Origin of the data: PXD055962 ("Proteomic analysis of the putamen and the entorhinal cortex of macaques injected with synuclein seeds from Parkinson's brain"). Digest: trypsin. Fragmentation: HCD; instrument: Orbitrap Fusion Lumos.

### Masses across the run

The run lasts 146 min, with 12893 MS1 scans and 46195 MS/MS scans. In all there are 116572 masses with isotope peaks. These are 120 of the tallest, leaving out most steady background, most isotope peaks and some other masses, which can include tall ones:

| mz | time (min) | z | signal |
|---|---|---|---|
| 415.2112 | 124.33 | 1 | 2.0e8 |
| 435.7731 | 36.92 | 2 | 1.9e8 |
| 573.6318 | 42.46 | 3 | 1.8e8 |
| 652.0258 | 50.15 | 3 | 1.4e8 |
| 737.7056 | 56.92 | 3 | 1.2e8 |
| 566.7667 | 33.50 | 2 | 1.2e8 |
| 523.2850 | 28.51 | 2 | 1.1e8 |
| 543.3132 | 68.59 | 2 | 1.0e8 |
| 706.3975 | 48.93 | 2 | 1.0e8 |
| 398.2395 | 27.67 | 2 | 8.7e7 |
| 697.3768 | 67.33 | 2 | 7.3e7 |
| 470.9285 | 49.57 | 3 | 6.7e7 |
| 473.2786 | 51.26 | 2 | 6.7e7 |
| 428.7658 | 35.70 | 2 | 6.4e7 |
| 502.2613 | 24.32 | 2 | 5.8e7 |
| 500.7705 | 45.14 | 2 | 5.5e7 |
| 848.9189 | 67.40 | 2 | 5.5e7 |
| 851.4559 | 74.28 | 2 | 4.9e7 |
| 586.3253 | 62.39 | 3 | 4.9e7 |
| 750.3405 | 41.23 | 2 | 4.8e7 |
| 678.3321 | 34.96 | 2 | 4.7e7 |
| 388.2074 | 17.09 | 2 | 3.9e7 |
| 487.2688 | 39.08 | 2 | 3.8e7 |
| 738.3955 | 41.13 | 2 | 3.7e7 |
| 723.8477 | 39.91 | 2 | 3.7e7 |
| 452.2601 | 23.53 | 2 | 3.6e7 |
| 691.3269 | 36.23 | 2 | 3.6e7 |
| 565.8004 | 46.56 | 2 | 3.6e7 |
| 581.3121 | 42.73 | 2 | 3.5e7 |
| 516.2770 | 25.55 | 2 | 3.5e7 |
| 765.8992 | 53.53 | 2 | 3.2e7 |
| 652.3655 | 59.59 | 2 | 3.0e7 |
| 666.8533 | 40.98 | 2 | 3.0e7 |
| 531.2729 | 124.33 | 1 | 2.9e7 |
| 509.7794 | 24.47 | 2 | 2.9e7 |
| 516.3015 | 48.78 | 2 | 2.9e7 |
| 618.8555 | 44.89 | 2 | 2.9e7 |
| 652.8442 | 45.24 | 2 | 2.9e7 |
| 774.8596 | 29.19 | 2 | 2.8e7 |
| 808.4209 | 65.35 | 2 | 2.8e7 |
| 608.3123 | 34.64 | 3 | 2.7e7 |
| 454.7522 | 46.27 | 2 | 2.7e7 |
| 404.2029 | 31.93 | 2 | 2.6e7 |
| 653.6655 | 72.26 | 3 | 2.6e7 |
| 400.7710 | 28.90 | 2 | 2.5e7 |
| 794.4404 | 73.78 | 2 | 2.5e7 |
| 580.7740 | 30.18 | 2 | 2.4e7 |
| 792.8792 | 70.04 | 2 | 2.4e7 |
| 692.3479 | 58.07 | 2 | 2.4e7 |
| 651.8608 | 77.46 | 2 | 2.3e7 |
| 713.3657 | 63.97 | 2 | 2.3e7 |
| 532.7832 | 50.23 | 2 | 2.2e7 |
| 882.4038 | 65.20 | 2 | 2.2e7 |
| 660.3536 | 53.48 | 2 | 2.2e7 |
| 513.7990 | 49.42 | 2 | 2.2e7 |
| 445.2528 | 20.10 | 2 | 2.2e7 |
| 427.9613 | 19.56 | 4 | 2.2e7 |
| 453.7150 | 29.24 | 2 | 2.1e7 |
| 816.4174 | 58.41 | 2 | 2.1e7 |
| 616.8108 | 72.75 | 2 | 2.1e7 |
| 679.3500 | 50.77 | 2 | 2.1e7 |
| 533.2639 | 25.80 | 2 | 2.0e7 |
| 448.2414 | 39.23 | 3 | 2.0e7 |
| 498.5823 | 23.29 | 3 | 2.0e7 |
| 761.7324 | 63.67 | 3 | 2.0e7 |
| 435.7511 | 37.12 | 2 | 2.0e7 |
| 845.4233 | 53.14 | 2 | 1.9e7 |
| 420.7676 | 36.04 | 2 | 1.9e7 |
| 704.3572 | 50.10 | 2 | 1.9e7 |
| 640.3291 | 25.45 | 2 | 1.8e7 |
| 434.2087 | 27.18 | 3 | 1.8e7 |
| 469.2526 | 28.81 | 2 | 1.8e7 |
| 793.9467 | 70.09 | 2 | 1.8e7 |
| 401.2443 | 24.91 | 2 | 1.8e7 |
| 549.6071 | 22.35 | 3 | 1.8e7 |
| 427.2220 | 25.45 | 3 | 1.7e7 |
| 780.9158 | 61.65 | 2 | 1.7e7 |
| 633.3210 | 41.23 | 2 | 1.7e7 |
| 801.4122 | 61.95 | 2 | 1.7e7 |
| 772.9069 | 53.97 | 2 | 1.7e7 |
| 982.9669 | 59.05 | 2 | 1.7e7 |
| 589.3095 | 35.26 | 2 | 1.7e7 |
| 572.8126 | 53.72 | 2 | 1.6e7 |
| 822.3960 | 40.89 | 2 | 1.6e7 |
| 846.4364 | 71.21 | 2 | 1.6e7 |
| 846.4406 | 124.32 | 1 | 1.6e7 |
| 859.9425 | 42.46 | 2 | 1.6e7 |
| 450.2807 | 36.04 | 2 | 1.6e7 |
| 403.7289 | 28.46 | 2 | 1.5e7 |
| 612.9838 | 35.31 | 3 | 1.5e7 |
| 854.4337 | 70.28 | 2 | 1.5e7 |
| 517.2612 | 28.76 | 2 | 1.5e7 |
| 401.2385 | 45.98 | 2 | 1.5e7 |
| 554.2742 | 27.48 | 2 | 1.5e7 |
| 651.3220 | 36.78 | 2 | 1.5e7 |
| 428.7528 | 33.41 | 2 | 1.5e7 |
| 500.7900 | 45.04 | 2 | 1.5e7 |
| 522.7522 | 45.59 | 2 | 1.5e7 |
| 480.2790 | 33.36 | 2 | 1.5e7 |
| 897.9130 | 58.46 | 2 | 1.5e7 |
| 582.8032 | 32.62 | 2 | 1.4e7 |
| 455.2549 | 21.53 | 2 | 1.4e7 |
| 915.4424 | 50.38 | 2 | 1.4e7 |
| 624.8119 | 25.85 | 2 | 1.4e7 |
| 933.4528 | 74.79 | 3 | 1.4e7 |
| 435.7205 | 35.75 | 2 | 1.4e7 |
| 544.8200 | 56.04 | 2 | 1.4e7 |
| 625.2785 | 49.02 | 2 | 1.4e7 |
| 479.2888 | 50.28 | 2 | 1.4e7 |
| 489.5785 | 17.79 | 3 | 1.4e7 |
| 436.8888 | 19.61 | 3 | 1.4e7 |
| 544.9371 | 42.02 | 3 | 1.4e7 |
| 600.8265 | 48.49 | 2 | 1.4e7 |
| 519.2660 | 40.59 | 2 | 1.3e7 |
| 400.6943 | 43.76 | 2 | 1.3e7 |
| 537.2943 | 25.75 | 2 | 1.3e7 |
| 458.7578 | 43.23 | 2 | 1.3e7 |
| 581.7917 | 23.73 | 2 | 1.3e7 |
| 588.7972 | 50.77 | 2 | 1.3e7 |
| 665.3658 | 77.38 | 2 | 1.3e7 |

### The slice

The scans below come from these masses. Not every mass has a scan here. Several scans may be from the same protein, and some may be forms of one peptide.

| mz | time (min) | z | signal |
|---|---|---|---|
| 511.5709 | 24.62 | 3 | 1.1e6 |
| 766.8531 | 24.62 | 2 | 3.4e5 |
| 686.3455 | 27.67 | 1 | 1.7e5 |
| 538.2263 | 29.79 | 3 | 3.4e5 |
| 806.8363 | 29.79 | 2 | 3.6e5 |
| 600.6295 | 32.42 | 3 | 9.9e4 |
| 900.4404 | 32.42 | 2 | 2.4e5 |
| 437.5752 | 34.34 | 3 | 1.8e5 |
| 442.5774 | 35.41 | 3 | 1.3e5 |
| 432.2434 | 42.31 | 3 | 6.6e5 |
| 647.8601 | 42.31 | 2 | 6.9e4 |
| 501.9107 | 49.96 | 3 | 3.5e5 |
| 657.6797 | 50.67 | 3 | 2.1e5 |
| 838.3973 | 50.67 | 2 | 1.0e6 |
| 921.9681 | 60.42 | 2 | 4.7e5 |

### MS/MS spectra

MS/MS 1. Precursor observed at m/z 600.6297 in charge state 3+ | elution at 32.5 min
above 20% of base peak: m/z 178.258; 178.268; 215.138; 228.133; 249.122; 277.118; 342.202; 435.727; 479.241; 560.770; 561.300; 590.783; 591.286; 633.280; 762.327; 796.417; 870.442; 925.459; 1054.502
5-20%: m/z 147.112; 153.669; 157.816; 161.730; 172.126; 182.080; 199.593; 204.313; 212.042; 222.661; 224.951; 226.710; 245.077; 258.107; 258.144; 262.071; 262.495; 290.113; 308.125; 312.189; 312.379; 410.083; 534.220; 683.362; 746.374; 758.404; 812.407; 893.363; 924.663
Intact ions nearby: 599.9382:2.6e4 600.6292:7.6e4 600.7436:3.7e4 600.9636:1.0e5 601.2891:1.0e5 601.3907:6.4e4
Annotation:
147.11 y1+ +K
561.30 y5+
746.37 y7+ +NA
312.19 b3+ +TPI
683.36 b6+ +IEE
812.41 b7+ +E
1054.50 b9+ +QN
258.14 y2-NH3+
Possible sequences:
1. TPIIEEEQNNAANTQK | 0.90
Source protein: Oxidation resistance protein 1 (OXR1, A0A2I3N8P9, Papio anubis)

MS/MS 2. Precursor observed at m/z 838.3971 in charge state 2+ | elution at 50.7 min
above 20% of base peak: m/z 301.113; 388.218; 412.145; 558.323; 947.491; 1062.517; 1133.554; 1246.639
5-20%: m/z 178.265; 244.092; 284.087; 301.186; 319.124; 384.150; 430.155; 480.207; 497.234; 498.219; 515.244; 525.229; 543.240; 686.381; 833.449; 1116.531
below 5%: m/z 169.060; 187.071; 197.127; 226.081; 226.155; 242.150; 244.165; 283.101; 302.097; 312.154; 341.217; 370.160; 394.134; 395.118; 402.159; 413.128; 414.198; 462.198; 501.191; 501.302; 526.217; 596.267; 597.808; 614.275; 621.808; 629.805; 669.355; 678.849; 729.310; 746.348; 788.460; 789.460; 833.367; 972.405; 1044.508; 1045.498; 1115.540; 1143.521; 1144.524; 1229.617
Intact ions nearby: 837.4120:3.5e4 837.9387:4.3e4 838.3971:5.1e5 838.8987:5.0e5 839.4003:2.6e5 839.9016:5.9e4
Annotation:
244.17 y2+ +PK
301.19 y3+ +G
388.22 y4+ +S
501.30 y5+ +I
558.32 y6+ +G
686.38 y7+ +Q
833.45 y8+ +F
947.49 y9+ +N
1062.52 y10+ +D
1133.55 y11+ +A
1246.64 y12+ +I
187.07 b2+ +EG
302.10 b3+ +D
430.16 b4+ +Q
543.24 b5+ +I
614.28 b6+ +A
729.31 b7+ +D
226.16 y2-H2O+
669.36 y7-NH3+
1044.51 y10-H2O+
1045.50 y10-NH3+
1115.54 y11-H2O+
1116.53 y11-NH3+
1229.62 y12-NH3+
678.85 y13-H2O++
169.06 b2-H2O+
284.09 b3-H2O+
412.15 b4-H2O+
413.13 b4-NH3+
525.23 b5-H2O+
526.22 b5-NH3+
596.27 b6-H2O+
972.41 b9-H2O+
402.16 a4+
515.24 a5+
242.15 internal QI
244.09 internal DQ
301.11 internal GDQ
414.20 internal GDQI
Possible sequences:
1. EGDQIADNFQGISGPK | 0.99
Source protein: Oxidation resistance protein 1 (OXR1, A0A2I3N8P9, Papio anubis)

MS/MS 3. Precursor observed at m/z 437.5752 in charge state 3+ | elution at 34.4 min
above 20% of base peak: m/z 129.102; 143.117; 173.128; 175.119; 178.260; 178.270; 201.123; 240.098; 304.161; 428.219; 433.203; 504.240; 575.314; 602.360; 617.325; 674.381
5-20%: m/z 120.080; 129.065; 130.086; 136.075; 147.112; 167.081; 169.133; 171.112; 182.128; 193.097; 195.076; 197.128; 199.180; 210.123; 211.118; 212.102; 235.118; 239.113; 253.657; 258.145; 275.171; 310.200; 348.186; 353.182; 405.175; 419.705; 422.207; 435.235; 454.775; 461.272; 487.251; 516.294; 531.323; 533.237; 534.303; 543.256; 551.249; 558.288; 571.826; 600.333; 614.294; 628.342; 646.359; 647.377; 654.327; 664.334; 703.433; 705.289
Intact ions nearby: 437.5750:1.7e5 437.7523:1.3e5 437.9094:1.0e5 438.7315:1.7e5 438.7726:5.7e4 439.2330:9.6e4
Annotation:
147.11 y1+ +K
275.17 y2+ +Q
422.21 y3+ +M[Oxidation]
551.25 y4+ +E
664.33 y5+ +L
435.24 b4+
534.30 b5+ +V
129.10 y1-H2O+
130.09 y1-NH3+
258.15 y2-NH3+
405.18 y3-NH3+
487.25 y4-CH4SO+
533.24 y4-H2O+
600.33 y5-CH4SO+
516.29 b5-H2O+
Possible sequences:
1. LPHSVLLEM[Oxidation]QK | 0.90
Source protein: Phosphoserine aminotransferase (A0A8I5NER9, Papio anubis)

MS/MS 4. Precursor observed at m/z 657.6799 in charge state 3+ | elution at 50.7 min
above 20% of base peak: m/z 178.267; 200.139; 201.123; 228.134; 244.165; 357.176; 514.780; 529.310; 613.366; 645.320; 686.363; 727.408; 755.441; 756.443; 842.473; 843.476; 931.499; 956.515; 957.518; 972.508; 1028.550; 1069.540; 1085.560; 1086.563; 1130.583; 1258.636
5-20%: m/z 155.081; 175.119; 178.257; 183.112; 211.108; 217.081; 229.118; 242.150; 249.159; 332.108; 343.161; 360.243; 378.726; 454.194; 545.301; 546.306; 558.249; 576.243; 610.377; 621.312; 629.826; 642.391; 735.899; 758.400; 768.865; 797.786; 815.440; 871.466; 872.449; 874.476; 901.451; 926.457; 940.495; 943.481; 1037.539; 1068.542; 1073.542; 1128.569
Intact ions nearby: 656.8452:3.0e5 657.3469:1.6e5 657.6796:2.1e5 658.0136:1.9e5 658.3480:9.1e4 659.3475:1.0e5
Annotation:
613.37 y7+
727.41 y8+ +N
874.48 y9+ +F
931.50 y10+ +G
1028.55 y11+ +P
514.78 y11++
645.32 b6+
758.40 b7+ +I
872.45 b8+ +N
943.48 b9+ +A
926.46 b9-NH3+
Possible sequences:
1. KSQSVDINAPGFNPLAGAGK | 0.90
Source protein: Oxidation resistance protein 1 (OXR1, A0A2I3N8P9, Papio anubis)
Probably mixed in: NLENSPLGEALR, charge 2, m/z 656.85; its peaks: y1+ 175.12, b2+ 228.13, b3+ 357.18, y5+ 545.30, b5+ 558.25, y7+ 755.44, y8+ 842.47, y9+ 956.52, y10+ 1085.56

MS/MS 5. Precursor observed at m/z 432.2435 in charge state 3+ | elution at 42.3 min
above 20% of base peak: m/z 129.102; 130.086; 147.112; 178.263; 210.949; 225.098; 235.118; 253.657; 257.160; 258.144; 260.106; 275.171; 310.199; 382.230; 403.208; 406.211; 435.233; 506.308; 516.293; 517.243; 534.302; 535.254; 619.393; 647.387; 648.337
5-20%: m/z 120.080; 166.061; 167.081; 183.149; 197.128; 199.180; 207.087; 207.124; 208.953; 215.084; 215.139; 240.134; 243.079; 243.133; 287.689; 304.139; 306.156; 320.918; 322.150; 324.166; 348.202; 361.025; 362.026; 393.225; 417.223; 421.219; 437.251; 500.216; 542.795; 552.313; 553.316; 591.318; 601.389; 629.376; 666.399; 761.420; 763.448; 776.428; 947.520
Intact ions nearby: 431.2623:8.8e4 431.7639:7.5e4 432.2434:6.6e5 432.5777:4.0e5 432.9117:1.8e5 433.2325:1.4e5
Relative to scan 3, the neutral mass is about 16.00 Da lighter. The peaks in common include that scan's b4+, b5+, y1+ and y2+. Moved by the same mass: that scan's y3+ to 406.21, y4+ to 535.25, y5+ to 648.34.
Annotation:
147.11 y1+ +K
275.17 y2+ +Q
406.21 y3+ +M
535.25 y4+ +E
648.34 y5+ +L
761.42 y6+ +L
947.52 y8+ +SV
542.80 y9++ +H
591.32 y10++ +P
348.20 b3+ +LPH
435.23 b4+ +S
534.30 b5+ +V
647.39 b6+ +L
129.10 y1-H2O+
130.09 y1-NH3+
257.16 y2-H2O+
258.14 y2-NH3+
517.24 y4-H2O+
417.22 b4-H2O+
516.29 b5-H2O+
629.38 b6-H2O+
183.15 a2+
506.31 a5+
619.39 a6+
207.09 internal HS-H2O
207.12 internal PH-CO
215.14 internal LE-CO
225.10 internal HS
235.12 internal PH
243.13 internal LE
260.11 internal MQ
304.14 internal PHS-H2O
306.16 internal HSV-H2O
322.15 internal PHS
324.17 internal HSV
421.22 internal PHSV
437.25 internal HSVL
Possible sequences:
1. LPHSVLLEMQK | 0.99
Source protein: Phosphoserine aminotransferase (A0A8I5NER9, Papio anubis)

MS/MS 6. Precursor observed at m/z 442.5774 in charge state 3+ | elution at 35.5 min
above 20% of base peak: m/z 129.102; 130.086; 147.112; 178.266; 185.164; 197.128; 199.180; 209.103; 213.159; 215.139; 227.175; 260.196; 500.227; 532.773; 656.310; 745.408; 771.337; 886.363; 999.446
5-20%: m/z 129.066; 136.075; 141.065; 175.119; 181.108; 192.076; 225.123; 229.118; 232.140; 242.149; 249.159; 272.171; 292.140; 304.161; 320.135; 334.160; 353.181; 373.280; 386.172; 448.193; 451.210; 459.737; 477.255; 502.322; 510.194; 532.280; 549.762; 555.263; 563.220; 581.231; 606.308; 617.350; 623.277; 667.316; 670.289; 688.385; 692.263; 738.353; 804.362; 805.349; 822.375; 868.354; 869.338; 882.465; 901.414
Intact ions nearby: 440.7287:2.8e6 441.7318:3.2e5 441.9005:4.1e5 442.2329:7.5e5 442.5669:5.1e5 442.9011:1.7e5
Annotation:
175.12 y1+ +R
272.17 y2+ +P
667.32 y5+ +HEE
334.16 y5++
738.35 y6+ +A
901.41 y7+ +Y
451.21 y7++
213.16 b2+ +VL
185.16 a2+
136.08 immonium Y
Possible sequences:
1. VLIVYAHEEPR | 0.90
Source protein: Ribosyldihydronicotinamide dehydrogenase [quinone] (NQO2, A0A2I3LPX5, Papio anubis)
Probably mixed in: ELQAHGADELLK, charge 3, m/z 441.90; its peaks: y1+ 147.11, y2+ 260.20, y3+ 373.28, y4+ 502.32, y5+ 617.35, y6+ 688.39, y7+ 745.41, b8+ 822.38, y8+ 882.47

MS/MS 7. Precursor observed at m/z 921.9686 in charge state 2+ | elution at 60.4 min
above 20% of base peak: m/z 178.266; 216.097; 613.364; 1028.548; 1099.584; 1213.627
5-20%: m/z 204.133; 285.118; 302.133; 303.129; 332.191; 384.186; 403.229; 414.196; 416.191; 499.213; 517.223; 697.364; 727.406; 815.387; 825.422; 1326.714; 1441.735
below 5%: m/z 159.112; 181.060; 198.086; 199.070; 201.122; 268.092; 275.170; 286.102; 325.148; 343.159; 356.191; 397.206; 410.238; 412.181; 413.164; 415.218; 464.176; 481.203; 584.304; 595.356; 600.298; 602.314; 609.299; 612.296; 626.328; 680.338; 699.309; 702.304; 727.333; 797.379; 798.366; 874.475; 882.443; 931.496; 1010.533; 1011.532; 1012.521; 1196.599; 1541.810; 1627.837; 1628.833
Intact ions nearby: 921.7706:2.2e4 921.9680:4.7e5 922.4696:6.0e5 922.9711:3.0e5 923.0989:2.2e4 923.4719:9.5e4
Against scan 4, this peptide measures about 128.10 Da lighter. Recurring here: that scan's y7+, y8+, y9+, y10+ and y11+. Moved by the same mass: that scan's b6+ to 517.22 (b5+ here), b9+ to 815.39 (b8+ here).
Annotation:
204.13 y2+ +GK
275.17 y3+ +A
332.19 y4+ +G
403.23 y5+ +A
613.36 y7+ +PL
727.41 y8+ +N
874.48 y9+ +F
931.50 y10+ +G
1028.55 y11+ +P
1099.58 y12+ +A
1213.63 y13+ +N
1326.71 y14+ +I
1441.74 y15+ +D
1627.84 y17+ +SV
216.10 b2+ +SQ
303.13 b3+ +S
517.22 b5+ +VD
815.39 b8+ +INA
1196.60 y13-NH3+
198.09 b2-H2O+
199.07 b2-NH3+
285.12 b3-H2O+
286.10 b3-NH3+
384.19 b4-H2O+
499.21 b5-H2O+
612.30 b6-H2O+
797.38 b8-H2O+
798.37 b8-NH3+
302.13 internal SVD
343.16 internal DIN
410.24 internal PLAGA
414.20 internal DINA
415.22 internal SVDI
416.19 internal PGFN
626.33 internal PGFNPL
1628.83 y17+ iso1
Possible sequences:
1. SQSVDINAPGFNPLAGAGK | 0.99
Source protein: Oxidation resistance protein 1 (OXR1, A0A2I3N8P9, Papio anubis)

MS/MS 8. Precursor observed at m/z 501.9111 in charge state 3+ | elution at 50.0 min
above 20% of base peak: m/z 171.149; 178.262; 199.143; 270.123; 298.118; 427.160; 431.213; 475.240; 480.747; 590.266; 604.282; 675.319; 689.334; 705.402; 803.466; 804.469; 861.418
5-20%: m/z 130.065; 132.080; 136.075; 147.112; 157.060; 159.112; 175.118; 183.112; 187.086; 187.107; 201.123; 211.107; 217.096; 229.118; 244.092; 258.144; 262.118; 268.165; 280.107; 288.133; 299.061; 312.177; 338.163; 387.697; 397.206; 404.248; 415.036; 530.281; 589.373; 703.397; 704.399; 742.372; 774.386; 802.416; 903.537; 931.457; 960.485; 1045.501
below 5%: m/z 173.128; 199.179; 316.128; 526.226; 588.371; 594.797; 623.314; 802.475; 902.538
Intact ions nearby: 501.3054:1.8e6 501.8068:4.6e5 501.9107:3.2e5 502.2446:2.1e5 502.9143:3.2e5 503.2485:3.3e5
Annotation:
175.12 y1+ +R
312.18 y2+ +H
475.24 y3+ +Y
604.28 y4+ +E
675.32 y5+ +A
338.16 y5++
774.39 y6+ +V
387.70 y6++
861.42 y7+ +S
431.21 y7++
960.49 y8+ +V
480.75 y8++
530.28 y9++ +V
594.80 y10++ +E
316.13 b2+ +EW
298.12 b2-H2O+
427.16 b3-H2O+
526.23 b4-H2O+
288.13 a2+
258.14 internal SVA
136.08 immonium Y
Possible sequences:
1. EWEVVSVAEYHR | 0.99
Source protein: Oxidation resistance protein 1 (OXR1, A0A2I3N8P9, Papio anubis)

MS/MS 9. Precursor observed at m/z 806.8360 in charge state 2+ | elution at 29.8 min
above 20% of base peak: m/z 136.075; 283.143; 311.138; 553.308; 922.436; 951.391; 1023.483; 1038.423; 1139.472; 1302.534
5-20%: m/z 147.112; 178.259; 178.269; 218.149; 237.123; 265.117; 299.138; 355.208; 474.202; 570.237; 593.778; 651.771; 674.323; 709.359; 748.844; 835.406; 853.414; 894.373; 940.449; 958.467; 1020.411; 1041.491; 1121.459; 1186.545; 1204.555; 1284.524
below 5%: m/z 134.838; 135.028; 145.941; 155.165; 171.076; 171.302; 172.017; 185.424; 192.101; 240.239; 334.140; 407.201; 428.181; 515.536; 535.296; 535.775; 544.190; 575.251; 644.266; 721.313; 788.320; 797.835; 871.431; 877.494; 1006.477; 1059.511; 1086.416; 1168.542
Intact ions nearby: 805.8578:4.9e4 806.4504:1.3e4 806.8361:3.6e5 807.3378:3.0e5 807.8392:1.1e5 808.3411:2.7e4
Annotation:
147.11 y1+ +K
218.15 y2+ +A
355.21 y3+ +H
553.31 y5+ +PT
894.37 y8+ +SSS[Phospho]
951.39 y9+ +G
1038.42 y10+ +S
1139.47 y11+ +T
570.24 y11++
1302.53 y12+ +Y
651.77 y12++
311.14 b2+ +FY
474.20 b3+ +Y
575.25 b4+ +T
535.30 y5-H2O+
709.36 y7-H3PO4+
853.41 y9-H3PO4+
940.45 y10-H3PO4+
1020.41 y10-H2O+
1041.49 y11-H3PO4+
1121.46 y11-H2O+
1204.56 y12-H3PO4+
1284.52 y12-H2O+
644.27 b5-H2O+
788.32 b7-H2O+
283.14 a2+
797.84 parent-H2O++
237.12 internal YT-CO
265.12 internal YT
407.20 internal PTHA
428.18 internal YYT
136.08 immonium Y
Possible sequences:
1. FYYTSGSSS[Phospho]PTHAK | 0.85
2. FYYTSGSS[Phospho]SPTHAK | 0.05
3. FYYTSGS[Phospho]SSPTHAK | 0.05
Source protein: Claudin (CLDN11, A0A8I5NFZ2, Papio anubis)

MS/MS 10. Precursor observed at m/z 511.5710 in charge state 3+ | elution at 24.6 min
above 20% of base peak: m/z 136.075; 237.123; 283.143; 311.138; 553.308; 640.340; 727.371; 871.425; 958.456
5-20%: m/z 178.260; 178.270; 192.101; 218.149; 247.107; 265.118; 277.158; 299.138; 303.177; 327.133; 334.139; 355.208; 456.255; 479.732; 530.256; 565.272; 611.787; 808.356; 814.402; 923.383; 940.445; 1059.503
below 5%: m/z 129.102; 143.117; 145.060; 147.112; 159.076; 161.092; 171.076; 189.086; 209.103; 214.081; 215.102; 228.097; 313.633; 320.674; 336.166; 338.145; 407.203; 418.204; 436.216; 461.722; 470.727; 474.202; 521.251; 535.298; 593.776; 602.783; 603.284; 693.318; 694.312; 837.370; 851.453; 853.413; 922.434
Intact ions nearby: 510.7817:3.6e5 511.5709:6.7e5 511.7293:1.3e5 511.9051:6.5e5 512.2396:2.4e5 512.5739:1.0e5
Against scan 9, this peptide measures about 79.97 Da lighter. Shared peaks include scan 9's b2+, b3+, y1+, y2+, y3+ and y5+. Moved by the same mass, divided by the ion's charge: scan 9's y8+ to 814.40, y9+ to 871.43, y10+ to 958.46, y11+ to 1059.50, y11++ to 530.26.
Annotation:
147.11 y1+ +K
218.15 y2+ +A
355.21 y3+ +H
456.26 y4+ +T
553.31 y5+ +P
277.16 y5++
640.34 y6+ +S
320.67 y6++
727.37 y7+ +S
814.40 y8+ +S
871.43 y9+ +G
436.22 y9++
958.46 y10+ +S
479.73 y10++
1059.50 y11+ +T
530.26 y11++
611.79 y12++ +Y
693.32 y13++ +Y
311.14 b2+ +FY
474.20 b3+ +Y
129.10 y1-H2O+
535.30 y5-H2O+
853.41 y9-H2O+
940.45 y10-H2O+
470.73 y10-H2O++
521.25 y11-H2O++
602.78 y12-H2O++
283.14 a2+
145.06 internal SG
161.09 internal TS-CO
171.08 internal TS-H2O
189.09 internal TS
209.10 internal HA
237.12 internal YT-CO
247.11 internal YT-H2O
265.12 internal YT
299.14 internal YY-CO
327.13 internal YY
336.17 internal PTH
407.20 internal PTHA
136.08 immonium Y
603.28 y12-H2O++ iso1
Possible sequences:
1. FYYTSGSSSPTHAK | 0.99
Source protein: Claudin (CLDN11, A0A8I5NFZ2, Papio anubis)
Probably mixed in: VDNEFDQR, charge 2, m/z 511.73; its peaks: b2+ 215.10, y2+ 303.18, y3+ 418.20, y4+ 565.27, y5+ 694.31, y6+ 808.36, y7+ 923.38

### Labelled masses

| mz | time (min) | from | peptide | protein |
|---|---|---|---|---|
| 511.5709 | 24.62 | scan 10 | FYYTSGSSSPTHAK | CLDN11 |
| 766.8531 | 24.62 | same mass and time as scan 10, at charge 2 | FYYTSGSSSPTHAK | CLDN11 |
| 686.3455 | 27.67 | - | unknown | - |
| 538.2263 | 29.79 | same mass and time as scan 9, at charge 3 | FYYTSGSSS[Phospho]PTHAK (site uncertain) | CLDN11 |
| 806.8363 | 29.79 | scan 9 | FYYTSGSSS[Phospho]PTHAK (site uncertain) | CLDN11 |
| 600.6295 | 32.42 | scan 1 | TPIIEEEQNNAANTQK | OXR1 |
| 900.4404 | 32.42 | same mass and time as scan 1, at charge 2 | TPIIEEEQNNAANTQK | OXR1 |
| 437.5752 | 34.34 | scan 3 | LPHSVLLEM[Oxidation]QK | Phosphoserine aminotransferase (A0A8I5NER9) |
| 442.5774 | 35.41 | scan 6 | VLIVYAHEEPR | NQO2 |
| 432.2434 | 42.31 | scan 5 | LPHSVLLEMQK | Phosphoserine aminotransferase (A0A8I5NER9) |
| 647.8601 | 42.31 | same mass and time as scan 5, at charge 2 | LPHSVLLEMQK | Phosphoserine aminotransferase (A0A8I5NER9) |
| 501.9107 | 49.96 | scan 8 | EWEVVSVAEYHR | OXR1 |
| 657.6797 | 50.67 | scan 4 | KSQSVDINAPGFNPLAGAGK | OXR1 |
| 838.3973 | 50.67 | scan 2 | EGDQIADNFQGISGPK | OXR1 |
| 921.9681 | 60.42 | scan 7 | SQSVDINAPGFNPLAGAGK | OXR1 |

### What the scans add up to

- Scans 1, 2, 4, 7 and 8: 5 peptides of Oxidation resistance protein 1 (OXR1, A0A2I3N8P9, Papio anubis). These scans cover residues 12-31, 44-59, 423-438 and 650-661 of its 873 residues.